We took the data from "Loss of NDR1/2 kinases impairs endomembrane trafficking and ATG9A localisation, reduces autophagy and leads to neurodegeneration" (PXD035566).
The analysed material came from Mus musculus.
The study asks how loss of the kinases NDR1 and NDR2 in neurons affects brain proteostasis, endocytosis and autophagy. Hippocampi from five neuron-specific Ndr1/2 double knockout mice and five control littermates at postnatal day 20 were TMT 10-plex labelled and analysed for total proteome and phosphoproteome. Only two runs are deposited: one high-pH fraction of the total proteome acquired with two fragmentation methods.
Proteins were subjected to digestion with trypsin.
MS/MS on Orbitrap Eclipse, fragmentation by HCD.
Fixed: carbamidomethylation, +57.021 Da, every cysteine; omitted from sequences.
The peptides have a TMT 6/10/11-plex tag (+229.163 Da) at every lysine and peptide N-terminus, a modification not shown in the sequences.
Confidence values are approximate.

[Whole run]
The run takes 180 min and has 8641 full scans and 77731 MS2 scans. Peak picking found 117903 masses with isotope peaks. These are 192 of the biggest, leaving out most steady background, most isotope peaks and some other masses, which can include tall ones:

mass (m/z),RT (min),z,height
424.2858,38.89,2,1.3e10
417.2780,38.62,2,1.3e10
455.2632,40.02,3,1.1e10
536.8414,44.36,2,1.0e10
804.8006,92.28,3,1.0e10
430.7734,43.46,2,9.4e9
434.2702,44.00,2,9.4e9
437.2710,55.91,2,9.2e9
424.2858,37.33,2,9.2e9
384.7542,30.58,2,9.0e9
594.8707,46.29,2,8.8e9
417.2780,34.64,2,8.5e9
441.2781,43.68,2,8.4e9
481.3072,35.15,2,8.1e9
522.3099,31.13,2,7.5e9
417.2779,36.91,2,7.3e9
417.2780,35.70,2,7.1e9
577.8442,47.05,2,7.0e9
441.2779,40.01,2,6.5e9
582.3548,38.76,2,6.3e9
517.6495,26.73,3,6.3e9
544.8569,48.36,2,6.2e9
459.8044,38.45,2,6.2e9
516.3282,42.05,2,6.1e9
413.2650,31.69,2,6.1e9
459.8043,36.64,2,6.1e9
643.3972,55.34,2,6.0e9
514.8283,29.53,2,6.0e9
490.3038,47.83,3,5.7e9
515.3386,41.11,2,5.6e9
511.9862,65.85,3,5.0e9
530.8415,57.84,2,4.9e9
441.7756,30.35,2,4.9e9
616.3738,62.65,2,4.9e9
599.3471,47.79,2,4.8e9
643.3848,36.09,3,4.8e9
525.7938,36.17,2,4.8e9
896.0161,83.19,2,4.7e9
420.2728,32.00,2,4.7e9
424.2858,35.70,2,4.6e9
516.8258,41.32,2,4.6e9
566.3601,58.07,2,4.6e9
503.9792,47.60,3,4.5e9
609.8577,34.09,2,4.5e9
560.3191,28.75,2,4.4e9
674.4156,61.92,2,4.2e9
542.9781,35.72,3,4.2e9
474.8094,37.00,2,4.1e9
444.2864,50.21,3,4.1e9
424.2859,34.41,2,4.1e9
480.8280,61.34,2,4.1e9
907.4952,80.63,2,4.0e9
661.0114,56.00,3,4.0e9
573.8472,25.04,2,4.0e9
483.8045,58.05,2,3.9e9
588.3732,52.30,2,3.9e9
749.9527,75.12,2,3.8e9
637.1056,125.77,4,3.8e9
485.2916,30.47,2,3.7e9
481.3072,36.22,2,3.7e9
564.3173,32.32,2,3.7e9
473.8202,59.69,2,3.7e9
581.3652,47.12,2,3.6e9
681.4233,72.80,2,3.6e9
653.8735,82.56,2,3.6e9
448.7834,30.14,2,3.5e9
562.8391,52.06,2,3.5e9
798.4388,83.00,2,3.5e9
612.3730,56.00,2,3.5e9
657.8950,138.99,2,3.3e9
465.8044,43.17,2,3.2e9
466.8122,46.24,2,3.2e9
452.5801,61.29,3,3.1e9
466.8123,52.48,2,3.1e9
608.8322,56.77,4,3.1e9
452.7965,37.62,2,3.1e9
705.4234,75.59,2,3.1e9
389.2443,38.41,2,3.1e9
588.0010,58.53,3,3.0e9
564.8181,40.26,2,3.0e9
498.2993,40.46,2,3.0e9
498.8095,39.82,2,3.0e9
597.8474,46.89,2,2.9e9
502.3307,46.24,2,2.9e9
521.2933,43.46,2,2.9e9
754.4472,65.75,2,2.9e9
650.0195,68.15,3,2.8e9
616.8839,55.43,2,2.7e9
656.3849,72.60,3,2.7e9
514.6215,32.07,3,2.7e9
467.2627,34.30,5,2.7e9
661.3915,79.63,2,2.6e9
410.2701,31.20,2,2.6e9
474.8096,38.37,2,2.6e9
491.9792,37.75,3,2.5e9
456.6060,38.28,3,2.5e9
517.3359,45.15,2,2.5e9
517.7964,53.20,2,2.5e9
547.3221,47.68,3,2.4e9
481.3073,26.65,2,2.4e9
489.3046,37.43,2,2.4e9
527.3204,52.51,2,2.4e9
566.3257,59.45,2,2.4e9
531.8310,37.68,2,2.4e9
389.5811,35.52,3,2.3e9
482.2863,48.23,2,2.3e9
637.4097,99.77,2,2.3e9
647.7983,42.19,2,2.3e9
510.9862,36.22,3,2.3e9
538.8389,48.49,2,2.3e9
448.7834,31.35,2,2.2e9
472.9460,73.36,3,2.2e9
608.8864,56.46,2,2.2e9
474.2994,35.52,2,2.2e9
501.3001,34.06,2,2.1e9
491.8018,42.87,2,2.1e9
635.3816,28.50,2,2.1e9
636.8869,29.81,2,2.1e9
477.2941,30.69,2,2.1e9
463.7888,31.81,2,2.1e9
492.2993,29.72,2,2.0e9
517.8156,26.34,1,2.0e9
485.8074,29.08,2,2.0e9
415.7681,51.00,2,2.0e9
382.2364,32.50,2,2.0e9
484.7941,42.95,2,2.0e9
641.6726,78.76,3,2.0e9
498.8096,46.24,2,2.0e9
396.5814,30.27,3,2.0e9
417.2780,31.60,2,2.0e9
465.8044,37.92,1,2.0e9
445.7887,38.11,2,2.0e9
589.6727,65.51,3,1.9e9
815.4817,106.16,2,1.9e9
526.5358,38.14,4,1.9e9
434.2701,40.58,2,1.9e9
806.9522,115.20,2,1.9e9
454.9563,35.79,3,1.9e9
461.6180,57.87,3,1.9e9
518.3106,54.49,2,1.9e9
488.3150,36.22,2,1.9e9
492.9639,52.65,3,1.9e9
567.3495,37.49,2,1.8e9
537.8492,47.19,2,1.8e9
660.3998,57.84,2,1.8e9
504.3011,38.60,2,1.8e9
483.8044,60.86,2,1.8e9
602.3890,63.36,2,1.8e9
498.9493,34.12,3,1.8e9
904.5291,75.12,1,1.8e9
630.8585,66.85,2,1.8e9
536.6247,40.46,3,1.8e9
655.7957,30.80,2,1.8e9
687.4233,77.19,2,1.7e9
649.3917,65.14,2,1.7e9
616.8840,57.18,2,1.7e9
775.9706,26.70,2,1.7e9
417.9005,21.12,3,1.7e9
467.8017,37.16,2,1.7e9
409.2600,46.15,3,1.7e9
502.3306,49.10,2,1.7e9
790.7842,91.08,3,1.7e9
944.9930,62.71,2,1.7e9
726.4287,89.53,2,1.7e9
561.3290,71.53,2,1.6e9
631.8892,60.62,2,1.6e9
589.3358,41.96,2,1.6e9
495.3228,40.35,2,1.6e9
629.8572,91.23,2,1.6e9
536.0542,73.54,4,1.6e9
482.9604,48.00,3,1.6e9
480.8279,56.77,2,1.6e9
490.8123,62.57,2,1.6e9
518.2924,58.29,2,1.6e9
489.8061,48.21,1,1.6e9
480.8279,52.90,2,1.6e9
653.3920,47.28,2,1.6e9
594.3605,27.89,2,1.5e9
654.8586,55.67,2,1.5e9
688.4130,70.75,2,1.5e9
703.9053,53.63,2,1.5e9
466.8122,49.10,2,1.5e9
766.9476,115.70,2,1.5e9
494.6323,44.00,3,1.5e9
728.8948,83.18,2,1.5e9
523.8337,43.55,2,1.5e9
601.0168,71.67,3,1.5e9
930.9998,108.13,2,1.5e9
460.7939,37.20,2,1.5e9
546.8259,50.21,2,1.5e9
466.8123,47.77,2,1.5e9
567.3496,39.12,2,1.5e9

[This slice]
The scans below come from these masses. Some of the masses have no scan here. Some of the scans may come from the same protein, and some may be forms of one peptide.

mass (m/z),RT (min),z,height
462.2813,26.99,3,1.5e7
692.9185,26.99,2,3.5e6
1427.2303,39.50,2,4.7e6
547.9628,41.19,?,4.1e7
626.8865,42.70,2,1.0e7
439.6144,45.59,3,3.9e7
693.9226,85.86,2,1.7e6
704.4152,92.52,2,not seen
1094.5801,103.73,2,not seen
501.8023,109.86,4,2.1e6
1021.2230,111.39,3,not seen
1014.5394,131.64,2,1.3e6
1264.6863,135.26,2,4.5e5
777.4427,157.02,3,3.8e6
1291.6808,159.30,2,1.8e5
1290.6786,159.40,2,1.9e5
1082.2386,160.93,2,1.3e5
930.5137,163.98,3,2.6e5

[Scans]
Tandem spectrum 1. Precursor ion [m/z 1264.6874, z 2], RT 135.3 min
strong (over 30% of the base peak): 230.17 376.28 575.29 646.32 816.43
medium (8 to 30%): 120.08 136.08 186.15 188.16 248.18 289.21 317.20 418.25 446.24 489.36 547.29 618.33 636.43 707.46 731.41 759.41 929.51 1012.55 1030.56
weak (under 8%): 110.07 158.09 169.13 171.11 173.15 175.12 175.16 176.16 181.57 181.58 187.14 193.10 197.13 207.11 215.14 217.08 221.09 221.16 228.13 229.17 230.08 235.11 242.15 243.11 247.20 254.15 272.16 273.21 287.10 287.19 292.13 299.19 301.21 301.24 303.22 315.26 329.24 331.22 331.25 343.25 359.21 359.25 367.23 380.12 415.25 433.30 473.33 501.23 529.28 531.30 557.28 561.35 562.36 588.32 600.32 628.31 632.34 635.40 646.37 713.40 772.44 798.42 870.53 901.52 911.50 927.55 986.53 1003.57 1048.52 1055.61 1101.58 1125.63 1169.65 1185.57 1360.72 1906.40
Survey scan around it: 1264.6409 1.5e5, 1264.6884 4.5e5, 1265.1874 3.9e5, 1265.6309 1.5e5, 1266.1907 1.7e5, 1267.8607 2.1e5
Peak labels: 376.28 [y1]; 489.36 [y2]; 636.43 [y3]; 707.46 [y4]; 870.53 [y5]; 927.55 [y6]; 1055.61 [y8]; 1169.65 [y9]; 317.20 [b1]; 446.24 [b2]; 575.29 [b3]; 646.32 [b4]; 759.41 [b5]; 816.43 [b6]; 929.51 [b7]; 1030.56 [b8]; 359.25 [y1-NH3]; 557.28 [b3-H2O]; 628.31 [b4-H2O]; 798.42 [b6-H2O]; 911.50 [b7-H2O]; 1012.55 [b8-H2O]; 1125.63 [b9-H2O]; 289.21 [a1]; 418.25 [a2]; 547.29 [a3]; 618.33 [a4]; 731.41 [a5]; 901.52 [a7]; 171.11 [int(LG)]; 187.14 [int(LT-CO)]; 193.10 [int(GY-CO)]; 197.13 [int(LT-H2O)]; 207.11 [int(YA-CO)]; 215.14 [int(LT)]; 217.08 [int(TD)]; 221.09 [int(GY)]; 230.08 [int(DN)]; 235.11 [int(YA)]; 242.15 [int(ALG)]; 243.11 [int(NGA)]; 254.15 [int(GLT-H2O)]; 272.16 [int(GLT)]; 287.10 [int(DNG)]; 292.13 [int(AGY)]; 120.08 [imm. F]; 136.08 [imm. Y]; 230.17 [whole tag]
Putative peptide: SEEALGLTITDNGAGYAFIK
Probability correct: 95%
Competing matches: TEDALGLTITDNGAGYAFIK (5%)
The fragments do not clearly separate these candidates.

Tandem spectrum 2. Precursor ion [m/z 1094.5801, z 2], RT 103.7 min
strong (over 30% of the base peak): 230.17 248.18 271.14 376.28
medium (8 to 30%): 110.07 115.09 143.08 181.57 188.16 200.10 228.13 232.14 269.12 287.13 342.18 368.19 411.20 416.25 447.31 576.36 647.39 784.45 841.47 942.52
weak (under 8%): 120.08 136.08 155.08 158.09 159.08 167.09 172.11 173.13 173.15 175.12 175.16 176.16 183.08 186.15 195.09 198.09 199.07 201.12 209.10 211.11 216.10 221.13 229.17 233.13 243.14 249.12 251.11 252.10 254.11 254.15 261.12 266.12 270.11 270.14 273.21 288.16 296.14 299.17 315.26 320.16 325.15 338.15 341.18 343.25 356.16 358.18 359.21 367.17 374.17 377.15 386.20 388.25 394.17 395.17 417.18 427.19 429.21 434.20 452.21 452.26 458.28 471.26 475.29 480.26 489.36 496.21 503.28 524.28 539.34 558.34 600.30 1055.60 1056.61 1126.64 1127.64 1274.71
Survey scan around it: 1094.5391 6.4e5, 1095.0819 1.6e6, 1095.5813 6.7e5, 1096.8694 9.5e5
Peak labels: none
Putative peptide: none found

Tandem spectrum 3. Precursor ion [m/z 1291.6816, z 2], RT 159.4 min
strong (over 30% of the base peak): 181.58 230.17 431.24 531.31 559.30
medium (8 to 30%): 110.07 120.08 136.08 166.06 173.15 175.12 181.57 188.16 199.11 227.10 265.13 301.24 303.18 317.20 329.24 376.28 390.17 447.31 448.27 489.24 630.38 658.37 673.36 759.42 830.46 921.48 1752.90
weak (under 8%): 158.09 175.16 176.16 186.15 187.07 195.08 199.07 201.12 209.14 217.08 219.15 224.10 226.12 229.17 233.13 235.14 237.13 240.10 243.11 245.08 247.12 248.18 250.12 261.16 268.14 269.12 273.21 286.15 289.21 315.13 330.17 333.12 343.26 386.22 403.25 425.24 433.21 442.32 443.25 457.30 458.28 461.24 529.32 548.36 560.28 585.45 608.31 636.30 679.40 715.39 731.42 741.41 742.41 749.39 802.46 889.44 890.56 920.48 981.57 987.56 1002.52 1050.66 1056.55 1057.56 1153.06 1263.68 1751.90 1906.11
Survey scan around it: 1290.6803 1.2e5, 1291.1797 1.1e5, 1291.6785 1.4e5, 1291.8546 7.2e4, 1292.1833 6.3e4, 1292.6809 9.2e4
Peak labels: 175.12 [y1]; 303.18 [y2]; 489.24 [y4]; 560.28 [y5]; 673.36 [y6]; 889.44 [y8]; 1002.52 [y9]; 317.20 [b1]; 431.24 [b2]; 559.30 [b3]; 658.37 [b4]; 759.42 [b5]; 830.46 [b6]; 1056.55 [b8]; 158.09 [y1-NH3]; 286.15 [y2-NH3]; 741.41 [b5-H2O]; 289.21 [a1]; 403.25 [a2]; 531.31 [a3]; 630.38 [a4]; 731.42 [a5]; 802.46 [a6]; 315.13 [int(GEQ)]; 330.17 [int(ISE)]; 390.17 [int(PEY)]; 443.25 [int(LISE)]; 636.30 [int(PEYVF)]; 749.39 [int(PEYVFL)]; 120.08 [imm. F]; 136.08 [imm. Y]; 230.17 [whole tag]; 742.41 [b5-H2O iso1]; 1057.56 [b8 iso1]
Putative peptide: SNQVTAPEYVFLISELAGEQR isolated at M+2
Probability correct: 99%

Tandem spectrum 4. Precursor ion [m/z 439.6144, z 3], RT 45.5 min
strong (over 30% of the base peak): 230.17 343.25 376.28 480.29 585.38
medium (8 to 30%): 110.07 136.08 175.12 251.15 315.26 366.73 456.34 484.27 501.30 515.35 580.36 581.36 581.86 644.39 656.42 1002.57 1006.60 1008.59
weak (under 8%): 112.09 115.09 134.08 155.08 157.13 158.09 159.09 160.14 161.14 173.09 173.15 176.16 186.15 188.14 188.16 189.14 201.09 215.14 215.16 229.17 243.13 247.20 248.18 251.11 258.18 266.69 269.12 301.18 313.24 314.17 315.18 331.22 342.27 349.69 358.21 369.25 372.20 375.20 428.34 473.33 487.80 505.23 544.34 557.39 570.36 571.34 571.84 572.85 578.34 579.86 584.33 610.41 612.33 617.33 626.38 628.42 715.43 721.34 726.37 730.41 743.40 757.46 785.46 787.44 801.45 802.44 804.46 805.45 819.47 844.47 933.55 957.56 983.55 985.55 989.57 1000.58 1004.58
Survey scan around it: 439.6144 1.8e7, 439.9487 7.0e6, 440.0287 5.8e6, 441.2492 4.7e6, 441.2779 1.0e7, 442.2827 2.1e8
Peak labels: 376.28 [y1]; 266.69 [y2^2]; 331.22 [y3^2]; 366.73 [y4^2]; 487.80 [y6^2]; 343.25 [b1]; 456.34 [b2]; 585.38 [b3]; 656.42 [b4]; 785.46 [b5]; 515.35 [y2-NH3]; 258.18 [y2-NH3^2]; 644.39 [y3-NH3]; 715.43 [y4-NH3]; 844.47 [y5-NH3]; 957.56 [y6-NH3]; 315.26 [a1]; 428.34 [a2]; 557.39 [a3]; 628.42 [a4]; 757.46 [a5]; 314.17 [int(LEA)]; 112.09 [imm. R-NH3]; 230.17 [whole tag]
Putative peptide: LLEAERK
Probability correct: 95%

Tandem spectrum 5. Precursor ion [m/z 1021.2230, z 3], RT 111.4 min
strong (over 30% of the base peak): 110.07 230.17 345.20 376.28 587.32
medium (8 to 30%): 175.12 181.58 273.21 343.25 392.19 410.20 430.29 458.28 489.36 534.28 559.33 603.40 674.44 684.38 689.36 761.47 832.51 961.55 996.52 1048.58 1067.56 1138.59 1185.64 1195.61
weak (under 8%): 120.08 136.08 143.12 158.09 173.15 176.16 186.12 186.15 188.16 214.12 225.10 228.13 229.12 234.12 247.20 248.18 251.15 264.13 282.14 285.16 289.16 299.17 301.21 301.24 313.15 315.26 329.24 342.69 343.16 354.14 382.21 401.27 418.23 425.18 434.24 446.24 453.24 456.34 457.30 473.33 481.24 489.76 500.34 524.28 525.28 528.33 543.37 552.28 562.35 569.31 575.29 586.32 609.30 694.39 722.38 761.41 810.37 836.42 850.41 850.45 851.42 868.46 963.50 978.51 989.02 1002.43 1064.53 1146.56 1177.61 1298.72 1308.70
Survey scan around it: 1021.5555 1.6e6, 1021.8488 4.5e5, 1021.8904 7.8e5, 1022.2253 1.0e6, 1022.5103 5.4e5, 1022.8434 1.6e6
Peak labels: 376.28 [y1]; 489.36 [y2]; 603.40 [y3]; 674.44 [y4]; 761.47 [y5]; 832.51 [y6]; 961.55 [y7]; 1048.58 [y8]; 1185.64 [y9]; 1298.72 [y10]; 345.20 [b1]; 458.28 [b2]; 587.32 [b3]; 684.38 [b4]; 868.46 [b6]; 996.52 [b7]; 1067.56 [b8]; 1138.59 [b9]; 1195.61 [b10]; 1308.70 [b11]; 569.31 [b3-H2O]; 850.45 [b6-H2O]; 978.51 [b7-H2O]; 1177.61 [b10-H2O]; 430.29 [a2]; 559.33 [a3]; 186.12 [int(NV-CO)]; 214.12 [int(NV)]; 225.10 [int(HS)]; 228.13 [int(IN)]; 229.12 [int(VE)]; 251.15 [int(IH)]; 264.13 [int(PPS-H2O)]; 282.14 [int(PPS)]; 285.16 [int(GIN)]; 299.17 [int(ANL)]; 313.15 [int(PSQ)]; 343.16 [int(NVE)]; 354.14 [int(HSE)]; 410.20 [int(PPSQ)]; 425.18 [int(HSEA)]; 481.24 [int(PPSQA)]; 552.28 [int(PPSQAA)]; 110.07 [imm. H]; 230.17 [whole tag]
Putative peptide: DLEPPSQAAGINVEIIHSEASANLK
Probability correct: 99%

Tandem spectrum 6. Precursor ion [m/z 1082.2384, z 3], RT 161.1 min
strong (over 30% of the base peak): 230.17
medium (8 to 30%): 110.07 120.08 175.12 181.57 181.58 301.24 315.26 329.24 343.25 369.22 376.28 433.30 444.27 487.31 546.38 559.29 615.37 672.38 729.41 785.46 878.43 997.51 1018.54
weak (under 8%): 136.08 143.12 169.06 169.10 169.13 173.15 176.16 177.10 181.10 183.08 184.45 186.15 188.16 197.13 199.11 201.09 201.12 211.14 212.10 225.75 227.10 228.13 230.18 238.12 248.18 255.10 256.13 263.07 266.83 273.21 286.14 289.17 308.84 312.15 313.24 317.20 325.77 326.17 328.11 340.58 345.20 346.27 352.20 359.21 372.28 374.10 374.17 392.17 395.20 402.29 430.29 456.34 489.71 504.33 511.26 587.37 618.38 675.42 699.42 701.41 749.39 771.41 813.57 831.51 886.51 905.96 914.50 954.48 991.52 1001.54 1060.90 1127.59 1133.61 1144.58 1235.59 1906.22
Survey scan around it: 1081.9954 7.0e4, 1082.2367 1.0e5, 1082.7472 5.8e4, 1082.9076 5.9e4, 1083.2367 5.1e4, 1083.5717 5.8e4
Peak labels: 376.28 [y1]; 433.30 [y2]; 546.38 [y3]; 675.42 [y4]; 329.24 [b1]; 444.27 [b2]; 559.29 [b3]; 672.38 [b4]; 785.46 [b5]; 914.50 [b6]; 1001.54 [b7]; 301.24 [a1]; 886.51 [a6]; 136.08 [imm. Y]; 230.17 [whole tag]
Putative peptide: VDDLLESYMGIRDTELAATM(+15.99)VELGK isolated at M+1
Probability correct: 60%
Competing matches: VDDLLESYM(+15.99)GIRDTELAATMVELGK isolated at M+1 (35%)
These differ only in where the modification sits.

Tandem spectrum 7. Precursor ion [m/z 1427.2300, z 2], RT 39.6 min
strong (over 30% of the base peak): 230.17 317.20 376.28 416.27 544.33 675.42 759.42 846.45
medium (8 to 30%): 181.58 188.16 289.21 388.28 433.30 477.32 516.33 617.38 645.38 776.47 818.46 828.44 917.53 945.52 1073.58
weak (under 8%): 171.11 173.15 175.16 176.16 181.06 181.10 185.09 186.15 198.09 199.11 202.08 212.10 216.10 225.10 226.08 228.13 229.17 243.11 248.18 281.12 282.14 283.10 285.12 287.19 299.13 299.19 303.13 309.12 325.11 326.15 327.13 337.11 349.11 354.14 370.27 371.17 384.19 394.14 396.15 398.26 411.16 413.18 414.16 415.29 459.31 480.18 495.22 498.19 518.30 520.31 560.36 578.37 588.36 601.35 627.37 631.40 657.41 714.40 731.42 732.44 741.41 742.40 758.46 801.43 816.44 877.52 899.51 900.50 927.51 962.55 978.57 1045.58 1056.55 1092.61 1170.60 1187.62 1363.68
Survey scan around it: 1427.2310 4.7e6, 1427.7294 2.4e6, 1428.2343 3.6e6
Peak labels: 376.28 [y1]; 477.32 [y2]; 578.37 [y3]; 675.42 [y4]; 776.47 [y5]; 877.52 [y6]; 978.57 [y7]; 1092.61 [y8]; 317.20 [b1]; 416.27 [b2]; 544.33 [b3]; 645.38 [b4]; 759.42 [b5]; 846.45 [b6]; 945.52 [b7]; 1073.58 [b8]; 1187.62 [b9]; 459.31 [y2-H2O]; 560.36 [y3-H2O]; 657.41 [y4-H2O]; 758.46 [y5-H2O]; 398.26 [b2-H2O]; 627.37 [b4-H2O]; 741.41 [b5-H2O]; 828.44 [b6-H2O]; 927.51 [b7-H2O]; 1056.55 [b8-NH3]; 1170.60 [b9-NH3]; 289.21 [a1]; 388.28 [a2]; 516.33 [a3]; 617.38 [a4]; 731.42 [a5]; 818.46 [a6]; 917.53 [a7]; 1045.58 [a8]; 171.11 [int(TP-CO)]; 181.10 [int(TP-H2O)]; 198.09 [int(TN-H2O)]; 199.11 [int(TP)]; 202.08 [int(NS)]; 216.10 [int(TN)]; 228.13 [int(VQ)]; 243.11 [int(QN)]; 285.12 [int(TNS-H2O)]; 303.13 [int(TNS)]; 371.17 [int(QNQ)]; 230.17 [whole tag]
Putative peptide: SVQTNSVQNQGSSSQNTTTPTTK
Probability correct: 99%

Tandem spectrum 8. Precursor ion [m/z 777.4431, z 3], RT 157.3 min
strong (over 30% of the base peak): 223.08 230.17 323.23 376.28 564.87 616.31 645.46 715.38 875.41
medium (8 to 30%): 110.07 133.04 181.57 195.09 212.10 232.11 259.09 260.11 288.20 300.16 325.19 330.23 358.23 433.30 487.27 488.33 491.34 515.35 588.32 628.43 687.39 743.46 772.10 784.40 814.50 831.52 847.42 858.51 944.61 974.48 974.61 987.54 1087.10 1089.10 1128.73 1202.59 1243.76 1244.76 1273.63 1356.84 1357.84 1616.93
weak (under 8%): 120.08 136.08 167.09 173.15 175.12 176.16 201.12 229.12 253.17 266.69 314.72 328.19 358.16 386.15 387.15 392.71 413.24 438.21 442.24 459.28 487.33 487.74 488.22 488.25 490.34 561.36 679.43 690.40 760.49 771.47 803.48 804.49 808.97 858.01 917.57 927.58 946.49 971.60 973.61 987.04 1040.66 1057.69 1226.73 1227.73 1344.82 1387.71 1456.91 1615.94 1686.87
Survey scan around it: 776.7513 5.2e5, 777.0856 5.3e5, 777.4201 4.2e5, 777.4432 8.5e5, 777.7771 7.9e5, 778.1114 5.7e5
Peak labels: 376.28 [y1]; 266.69 [y2^2]; 645.46 [y3]; 323.23 [y3^2]; 760.49 [y4]; 831.52 [y5]; 944.61 [y6]; 1057.69 [y7]; 1128.73 [y8]; 564.87 [y8^2]; 1243.76 [y9]; 1356.84 [y10]; 1615.94 [y12]; 858.01 [y13^2]; 358.23 [b1]; 487.27 [b2]; 616.31 [b3]; 715.38 [b4]; 875.41 [b5]; 974.48 [b6]; 1202.59 [b8]; 1273.63 [b9]; 515.35 [y2-NH3]; 628.43 [y3-NH3]; 314.72 [y3-NH3^2]; 743.46 [y4-NH3]; 814.50 [y5-NH3]; 927.58 [y6-NH3]; 1040.66 [y7-NH3]; 1226.73 [y9-NH3]; 330.23 [a1]; 459.28 [a2]; 588.32 [a3]; 687.39 [a4]; 847.42 [a5]; 946.49 [a6]; 201.12 [int(EV-CO)]; 229.12 [int(EV)]; 232.11 [int(VC-CO)]; 259.09 [int(EE)]; 260.11 [int(VC)]; 300.16 [int(IDA)]; 328.19 [int(VID)]; 358.16 [int(EEV)]; 413.24 [int(IDAL)]; 488.22 [int(EVCV)]; 133.04 [imm. C(cam)]; 230.17 [whole tag]; 858.51 [y13^2 iso1]; 1227.73 [y9-NH3 iso1]; 1244.76 [y9 iso1]; 1357.84 [y10 iso1]; 1616.93 [y12 iso1]
Putative peptide: QEEVCVIDALLADIRK
Probability correct: 99%

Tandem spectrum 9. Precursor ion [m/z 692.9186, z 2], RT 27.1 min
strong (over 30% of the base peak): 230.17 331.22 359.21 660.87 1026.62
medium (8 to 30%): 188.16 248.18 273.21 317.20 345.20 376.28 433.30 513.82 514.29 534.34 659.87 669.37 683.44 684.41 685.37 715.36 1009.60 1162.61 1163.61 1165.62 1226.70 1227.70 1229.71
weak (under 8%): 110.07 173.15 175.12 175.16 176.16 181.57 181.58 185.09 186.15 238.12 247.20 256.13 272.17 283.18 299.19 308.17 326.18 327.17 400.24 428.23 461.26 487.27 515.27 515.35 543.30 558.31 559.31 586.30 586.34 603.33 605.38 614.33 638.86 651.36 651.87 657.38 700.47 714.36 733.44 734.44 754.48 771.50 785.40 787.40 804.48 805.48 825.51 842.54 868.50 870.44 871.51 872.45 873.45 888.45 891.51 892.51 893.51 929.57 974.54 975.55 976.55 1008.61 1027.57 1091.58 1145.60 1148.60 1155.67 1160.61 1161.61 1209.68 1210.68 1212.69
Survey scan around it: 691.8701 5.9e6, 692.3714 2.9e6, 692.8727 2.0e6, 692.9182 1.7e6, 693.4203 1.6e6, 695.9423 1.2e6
Peak labels: 376.28 [y1]; 700.47 [y4]; 771.50 [y5]; 842.54 [y6]; 929.57 [y7]; 1026.62 [y8]; 513.82 [y8^2]; 359.21 [b1]; 543.30 [b3]; 614.33 [b4]; 685.37 [b5]; 515.35 [y2-NH3]; 683.44 [y4-NH3]; 754.48 [y5-NH3]; 825.51 [y6-NH3]; 1008.61 [y8-H2O]; 1009.60 [y8-NH3]; 331.22 [a1]; 586.34 [a4]; 657.38 [a5]; 684.41 [prec-NH3^2]; 238.12 [int(PSA-H2O)]; 256.13 [int(PSA)]; 327.17 [int(PSAA)]; 230.17 [whole tag]
Putative peptide: EPSAAPARK
Probability correct: 99%
Likely also present: DM(+15.99)SAQATGK/2 at m/z 691.87, with 433.30 [y2]; 534.34 [y3]; 605.38 [y4]; 733.44 [y5]; 804.48 [y6]; 891.51 [y7]

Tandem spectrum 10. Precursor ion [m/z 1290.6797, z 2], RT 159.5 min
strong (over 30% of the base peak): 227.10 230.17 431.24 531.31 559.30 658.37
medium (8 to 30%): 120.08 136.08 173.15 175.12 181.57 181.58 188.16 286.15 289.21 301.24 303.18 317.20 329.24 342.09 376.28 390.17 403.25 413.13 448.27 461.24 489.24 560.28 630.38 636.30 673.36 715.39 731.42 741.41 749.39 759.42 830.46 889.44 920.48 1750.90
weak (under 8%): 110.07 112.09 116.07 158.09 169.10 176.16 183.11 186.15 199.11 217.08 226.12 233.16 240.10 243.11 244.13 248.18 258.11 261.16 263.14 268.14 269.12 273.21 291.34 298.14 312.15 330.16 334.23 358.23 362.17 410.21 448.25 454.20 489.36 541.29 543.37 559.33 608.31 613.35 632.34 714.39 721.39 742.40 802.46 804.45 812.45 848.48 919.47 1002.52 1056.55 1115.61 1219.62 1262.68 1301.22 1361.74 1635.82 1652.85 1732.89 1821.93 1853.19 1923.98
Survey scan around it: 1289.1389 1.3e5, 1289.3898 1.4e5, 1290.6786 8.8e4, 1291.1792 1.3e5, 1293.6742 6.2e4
Peak labels: 175.12 [y1]; 303.18 [y2]; 489.24 [y4]; 560.28 [y5]; 673.36 [y6]; 889.44 [y8]; 1002.52 [y9]; 1115.61 [y10]; 1262.68 [y11]; 1361.74 [y12]; 1750.90 [y15]; 1821.93 [y16]; 317.20 [b1]; 431.24 [b2]; 559.30 [b3]; 658.37 [b4]; 759.42 [b5]; 830.46 [b6]; 1056.55 [b8]; 1219.62 [b9]; 158.09 [y1-NH3]; 286.15 [y2-NH3]; 1635.82 [y14-H2O]; 1732.89 [y15-H2O]; 541.29 [b3-H2O]; 741.41 [b5-H2O]; 742.40 [b5-NH3]; 812.45 [b6-H2O]; 289.21 [a1]; 403.25 [a2]; 531.31 [a3]; 630.38 [a4]; 731.42 [a5]; 802.46 [a6]; 169.10 [int(AP)]; 199.11 [int(PE-CO)]; 217.08 [int(SE)]; 227.10 [int(PE)]; 233.16 [int(FL-CO)]; 240.10 [int(EQ-H2O)]; 243.11 [int(NQ)]; 258.11 [int(EQ)]; 261.16 [int(FL)]; 263.14 [int(YV)]; 298.14 [int(APE)]; 312.15 [int(ISE-H2O)]; 330.16 [int(ISE)]; 390.17 [int(PEY)]; 410.21 [int(YVF)]; 636.30 [int(PEYVF)]; 749.39 [int(PEYVFL)]; 112.09 [imm. R-NH3]; 120.08 [imm. F]; 136.08 [imm. Y]; 230.17 [whole tag]
Putative peptide: SNQVTAPEYVFLISELAGEQR
Probability correct: 99%

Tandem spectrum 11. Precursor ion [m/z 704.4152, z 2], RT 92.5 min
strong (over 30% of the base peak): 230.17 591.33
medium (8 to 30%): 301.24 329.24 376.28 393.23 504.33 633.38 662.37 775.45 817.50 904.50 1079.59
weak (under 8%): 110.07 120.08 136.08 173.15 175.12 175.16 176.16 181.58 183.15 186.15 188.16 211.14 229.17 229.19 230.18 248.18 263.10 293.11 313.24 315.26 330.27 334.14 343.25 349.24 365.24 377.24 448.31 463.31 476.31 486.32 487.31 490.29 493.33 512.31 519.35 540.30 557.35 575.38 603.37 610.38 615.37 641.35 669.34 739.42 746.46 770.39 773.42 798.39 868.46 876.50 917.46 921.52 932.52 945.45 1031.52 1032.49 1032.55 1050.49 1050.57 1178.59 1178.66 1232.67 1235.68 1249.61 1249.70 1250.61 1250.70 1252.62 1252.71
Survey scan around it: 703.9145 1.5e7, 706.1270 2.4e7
Peak labels: 376.28 [y1]; 504.33 [y2]; 633.38 [y3]; 746.46 [y4]; 817.50 [y5]; 932.52 [y6]; 1079.59 [y7]; 540.30 [y7^2]; 329.24 [b1]; 476.31 [b2]; 591.33 [b3]; 662.37 [b4]; 775.45 [b5]; 904.50 [b6]; 1032.55 [b7]; 486.32 [y2-H2O]; 487.31 [y2-NH3]; 615.37 [y3-H2O]; 301.24 [a1]; 448.31 [a2]; 876.50 [a6]; 263.10 [int(FD)]; 334.14 [int(FDA)]; 120.08 [imm. F]; 230.17 [whole tag]
Putative peptide: VFDAIEQK
Probability correct: 99%

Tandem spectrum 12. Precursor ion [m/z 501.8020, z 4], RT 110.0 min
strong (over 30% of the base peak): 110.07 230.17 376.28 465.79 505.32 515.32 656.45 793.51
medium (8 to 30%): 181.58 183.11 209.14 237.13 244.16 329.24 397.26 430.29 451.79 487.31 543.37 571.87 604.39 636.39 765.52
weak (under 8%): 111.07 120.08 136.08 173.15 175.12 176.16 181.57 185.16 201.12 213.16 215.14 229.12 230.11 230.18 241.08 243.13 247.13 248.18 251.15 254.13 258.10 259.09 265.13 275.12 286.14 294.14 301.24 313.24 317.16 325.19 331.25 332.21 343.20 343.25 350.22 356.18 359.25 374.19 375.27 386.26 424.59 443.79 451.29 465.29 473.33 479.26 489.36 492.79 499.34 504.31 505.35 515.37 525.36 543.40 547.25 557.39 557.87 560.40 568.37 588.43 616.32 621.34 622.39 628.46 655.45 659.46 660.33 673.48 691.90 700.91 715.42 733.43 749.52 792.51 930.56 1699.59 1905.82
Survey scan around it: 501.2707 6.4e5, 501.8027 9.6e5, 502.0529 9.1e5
Peak labels: 376.28 [y1]; 505.32 [y2]; 604.39 [y3]; 733.43 [y4]; 329.24 [b1]; 430.29 [b2]; 543.37 [b3]; 656.45 [b4]; 793.51 [b5]; 397.26 [b5^2]; 930.56 [b6]; 465.79 [b6^2]; 515.32 [b7^2]; 571.87 [b8^2]; 636.39 [b9^2]; 424.59 [b9^3]; 700.91 [b10^2]; 359.25 [y1-NH3]; 487.31 [y2-H2O]; 244.16 [y2-H2O^2]; 715.42 [y4-H2O]; 525.36 [b3-H2O]; 691.90 [b10-H2O^2]; 301.24 [a1]; 515.37 [a3]; 628.46 [a4]; 765.52 [a5]; 185.16 [int(VL-CO)]; 201.12 [int(EV-CO)]; 209.14 [int(HV-CO)]; 213.16 [int(VL)]; 215.14 [int(TL)]; 229.12 [int(EV)]; 237.13 [int(HV)]; 241.08 [int(EE-H2O)]; 243.13 [int(LE)]; 247.13 [int(HH-CO)]; 251.15 [int(LH)]; 259.09 [int(EE)]; 275.12 [int(HH)]; 350.22 [int(HVL)]; 374.19 [int(HHV)]; 479.26 [int(HVLE)]; 110.07 [imm. H]; 230.17 [whole tag]
Putative peptide: VTLLHHVLEEVEK
Probability correct: 99%

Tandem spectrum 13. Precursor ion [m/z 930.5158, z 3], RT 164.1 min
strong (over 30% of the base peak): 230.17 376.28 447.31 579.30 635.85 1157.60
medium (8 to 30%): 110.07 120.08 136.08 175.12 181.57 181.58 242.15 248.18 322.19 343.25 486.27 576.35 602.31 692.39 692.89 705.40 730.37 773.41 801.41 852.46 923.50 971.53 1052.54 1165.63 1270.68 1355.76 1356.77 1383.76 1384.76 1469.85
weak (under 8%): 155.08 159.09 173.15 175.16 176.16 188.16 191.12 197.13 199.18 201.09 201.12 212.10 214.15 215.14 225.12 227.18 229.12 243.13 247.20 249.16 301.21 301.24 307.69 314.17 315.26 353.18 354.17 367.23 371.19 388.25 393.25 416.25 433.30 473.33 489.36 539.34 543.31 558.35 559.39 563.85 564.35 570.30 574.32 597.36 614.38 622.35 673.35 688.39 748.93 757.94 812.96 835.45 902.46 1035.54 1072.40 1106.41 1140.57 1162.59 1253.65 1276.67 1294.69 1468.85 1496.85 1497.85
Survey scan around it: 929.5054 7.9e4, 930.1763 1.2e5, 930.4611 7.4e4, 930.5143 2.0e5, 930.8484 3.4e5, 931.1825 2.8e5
Peak labels: 376.28 [y1]; 447.31 [y2]; 576.35 [y3]; 705.40 [y4]; 852.46 [y5]; 923.50 [y6]; 1052.54 [y7]; 1165.63 [y8]; 343.25 [b1]; 614.38 [b3]; 307.69 [b3^2]; 971.53 [b6]; 486.27 [b6^2]; 1157.60 [b8]; 579.30 [b8^2]; 1270.68 [b9]; 635.85 [b9^2]; 1383.76 [b10]; 692.39 [b10^2]; 1496.85 [b11]; 748.93 [b11^2]; 812.96 [b12^2]; 558.35 [y3-H2O]; 574.32 [y8-H2O^2]; 1276.67 [y9-NH3]; 597.36 [b3-NH3]; 1140.57 [b8-NH3]; 570.30 [b8-H2O^2]; 1253.65 [b9-NH3]; 315.26 [a1]; 1355.76 [a10]; 1468.85 [a11]; 199.18 [int(LL-CO)]; 201.09 [int(EA)]; 201.12 [int(DL-CO)]; 214.15 [int(IQ-CO)]; 215.14 [int(LE-CO)]; 225.12 [int(LE-H2O)]; 227.18 [int(LL)]; 229.12 [int(DL)]; 242.15 [int(IQ)]; 243.13 [int(LE)]; 314.17 [int(LEA)]; 353.18 [int(QLE-H2O)]; 371.19 [int(QLE)]; 120.08 [imm. F]; 230.17 [whole tag]; 692.89 [b10^2 iso1]; 1356.77 [a10 iso1]; 1384.76 [b10 iso1]; 1497.85 [b11 iso1]
Putative peptide: LRDLEDADLLIQLEAFEEAK
Probability correct: 99%

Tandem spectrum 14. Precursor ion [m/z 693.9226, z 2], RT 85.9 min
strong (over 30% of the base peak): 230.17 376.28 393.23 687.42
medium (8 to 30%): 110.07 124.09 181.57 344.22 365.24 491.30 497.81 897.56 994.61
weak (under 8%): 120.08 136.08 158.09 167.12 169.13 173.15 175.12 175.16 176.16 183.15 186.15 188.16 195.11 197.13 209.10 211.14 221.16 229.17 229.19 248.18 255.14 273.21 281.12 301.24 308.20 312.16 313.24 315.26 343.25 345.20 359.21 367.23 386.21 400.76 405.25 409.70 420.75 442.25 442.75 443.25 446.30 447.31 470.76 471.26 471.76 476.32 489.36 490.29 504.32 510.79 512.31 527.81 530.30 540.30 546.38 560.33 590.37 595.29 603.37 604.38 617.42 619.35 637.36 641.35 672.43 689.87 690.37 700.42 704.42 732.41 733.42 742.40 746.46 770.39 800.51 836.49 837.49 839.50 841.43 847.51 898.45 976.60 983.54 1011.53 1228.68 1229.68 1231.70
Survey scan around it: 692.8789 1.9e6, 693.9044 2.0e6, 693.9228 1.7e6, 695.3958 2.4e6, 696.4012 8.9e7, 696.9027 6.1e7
Peak labels: 376.28 [y1]; 491.30 [y2]; 590.37 [y3]; 687.42 [y4]; 344.22 [y4^2]; 800.51 [y5]; 400.76 [y5^2]; 897.56 [y6]; 994.61 [y7]; 497.81 [y7^2]; 393.23 [b1]; 490.29 [b2]; 700.42 [b4]; 976.60 [y7-H2O]; 365.24 [a1]; 672.43 [a4]; 308.20 [int(PPL)]; 312.16 [int(PVD)]; 405.25 [int(PPLP)]; 504.32 [int(PPLPV)]; 619.35 [int(PPLPVD)]; 136.08 [imm. Y]; 230.17 [whole tag]
Putative peptide: YPPLPVDK
Probability correct: 99%

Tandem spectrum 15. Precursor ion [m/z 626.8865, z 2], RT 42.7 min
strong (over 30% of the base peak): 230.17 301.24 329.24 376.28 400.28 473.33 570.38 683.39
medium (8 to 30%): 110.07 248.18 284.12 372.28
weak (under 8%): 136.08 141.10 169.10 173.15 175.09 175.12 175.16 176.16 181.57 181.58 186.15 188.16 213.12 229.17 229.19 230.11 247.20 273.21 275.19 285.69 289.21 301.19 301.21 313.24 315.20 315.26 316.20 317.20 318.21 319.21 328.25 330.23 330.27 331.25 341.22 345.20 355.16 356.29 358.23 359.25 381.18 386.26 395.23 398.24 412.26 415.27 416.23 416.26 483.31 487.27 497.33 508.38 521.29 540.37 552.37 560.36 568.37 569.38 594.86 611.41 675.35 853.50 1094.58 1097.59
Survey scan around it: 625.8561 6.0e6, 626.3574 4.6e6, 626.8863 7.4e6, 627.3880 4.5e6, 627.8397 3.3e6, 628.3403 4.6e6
Peak labels: 376.28 [y1]; 473.33 [y2]; 570.38 [y3]; 853.50 [y6]; 329.24 [b1]; 400.28 [b2]; 497.33 [b3]; 568.37 [b4]; 683.39 [b5]; 359.25 [y1-NH3]; 552.37 [y3-H2O]; 301.24 [a1]; 372.28 [a2]; 540.37 [a4]; 141.10 [int(AP-CO)]; 169.10 [int(AP)]; 284.12 [int(PAD)]; 355.16 [int(APAD)]; 381.18 [int(PADP)]; 230.17 [whole tag]
Putative peptide: VAPADPPK
Probability correct: 99%

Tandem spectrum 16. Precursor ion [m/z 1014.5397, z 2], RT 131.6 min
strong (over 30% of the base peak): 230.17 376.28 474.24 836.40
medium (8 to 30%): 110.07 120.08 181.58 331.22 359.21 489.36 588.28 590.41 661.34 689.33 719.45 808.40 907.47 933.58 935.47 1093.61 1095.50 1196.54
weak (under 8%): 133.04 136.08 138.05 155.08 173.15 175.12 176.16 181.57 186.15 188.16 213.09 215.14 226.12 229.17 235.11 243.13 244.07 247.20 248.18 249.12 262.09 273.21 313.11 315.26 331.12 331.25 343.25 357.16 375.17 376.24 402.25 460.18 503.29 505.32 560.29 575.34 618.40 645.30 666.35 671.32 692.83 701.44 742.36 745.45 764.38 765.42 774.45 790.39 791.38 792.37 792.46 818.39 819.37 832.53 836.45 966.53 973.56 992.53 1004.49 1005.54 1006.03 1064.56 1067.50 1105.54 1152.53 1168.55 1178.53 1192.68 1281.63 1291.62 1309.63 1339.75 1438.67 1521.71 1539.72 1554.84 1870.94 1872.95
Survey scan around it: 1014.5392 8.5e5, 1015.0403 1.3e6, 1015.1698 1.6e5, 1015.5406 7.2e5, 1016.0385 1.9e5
Peak labels: 376.28 [y1]; 489.36 [y2]; 590.41 [y3]; 719.45 [y4]; 832.53 [y5]; 933.58 [y6]; 1093.61 [y7]; 1192.68 [y8]; 1339.75 [y9]; 1554.84 [y11]; 359.21 [b1]; 474.24 [b2]; 588.28 [b3]; 689.33 [b4]; 836.40 [b5]; 935.47 [b6]; 1095.50 [b7]; 1196.54 [b8]; 1309.63 [b9]; 1438.67 [b10]; 1539.72 [b11]; 701.44 [y4-H2O]; 671.32 [b4-H2O]; 818.39 [b5-H2O]; 819.37 [b5-NH3]; 1178.53 [b8-H2O]; 1291.62 [b9-H2O]; 1521.71 [b11-H2O]; 331.22 [a1]; 560.29 [a3]; 661.34 [a4]; 808.40 [a5]; 907.47 [a6]; 1067.50 [a7]; 1168.55 [a8]; 1281.63 [a9]; 1005.54 [prec-H2O^2]; 1006.03 [prec-NH3^2]; 215.14 [int(TL)]; 243.13 [int(LE)]; 244.07 [int(CT-H2O)]; 249.12 [int(TF)]; 262.09 [int(CT)]; 313.11 [int(DNT-H2O)]; 331.12 [int(DNT)]; 357.16 [int(CTL-H2O)]; 375.17 [int(CTL)]; 120.08 [imm. F]; 133.04 [imm. C(cam)]; 230.17 [whole tag]
Putative peptide: EDNTFVCTLETLK
Probability correct: 99%

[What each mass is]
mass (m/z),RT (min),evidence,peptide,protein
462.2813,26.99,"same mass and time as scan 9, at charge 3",EPSAAPARK,Inf2
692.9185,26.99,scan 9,EPSAAPARK,Inf2
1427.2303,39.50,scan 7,SVQTNSVQNQGSSSQNTTTPTTK,Inf2
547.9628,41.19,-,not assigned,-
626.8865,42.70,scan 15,VAPADPPK,a variant or close relative of Inf2
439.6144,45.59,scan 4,LLEAERK,Inf2
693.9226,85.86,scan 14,YPPLPVDK,Ptpra
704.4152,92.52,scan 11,VFDAIEQK,Inf2
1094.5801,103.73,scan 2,not assigned,-
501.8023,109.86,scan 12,VTLLHHVLEEVEK,Inf2
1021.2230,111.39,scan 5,DLEPPSQAAGINVEIIHSEASANLK,Inf2
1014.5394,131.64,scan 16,EDNTFVCTLETLK,Kctd4
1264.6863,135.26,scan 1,SEEALGLTITDNGAGYAFIK,Gipc1
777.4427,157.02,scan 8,QEEVCVIDALLADIRK,Inf2
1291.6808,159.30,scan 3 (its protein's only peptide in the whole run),SNQVTAPEYVFLISELAGEQR isolated at M+2,Sbno1 (rests on one peptide)
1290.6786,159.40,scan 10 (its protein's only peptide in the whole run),SNQVTAPEYVFLISELAGEQR,Sbno1 (rests on one peptide)
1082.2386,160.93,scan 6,VDDLLESYMGIRDTELAATM(+15.99)VELGK isolated at M+1 (site uncertain),Gipc1
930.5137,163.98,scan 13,LRDLEDADLLIQLEAFEEAK,Inf2

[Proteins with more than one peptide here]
- Scans 1 and 6: 2 peptides of PDZ domain-containing protein GIPC1 (Gipc1, Q9Z0G0). These scans cover residues 139-158 and 268-292 of its 333 residues.
- Scans 4, 5, 7, 8, 9, 11, 12, 13 and 15: 9 peptides of Inverted formin-2 (Inf2, Q0GNC1) or of its close relatives.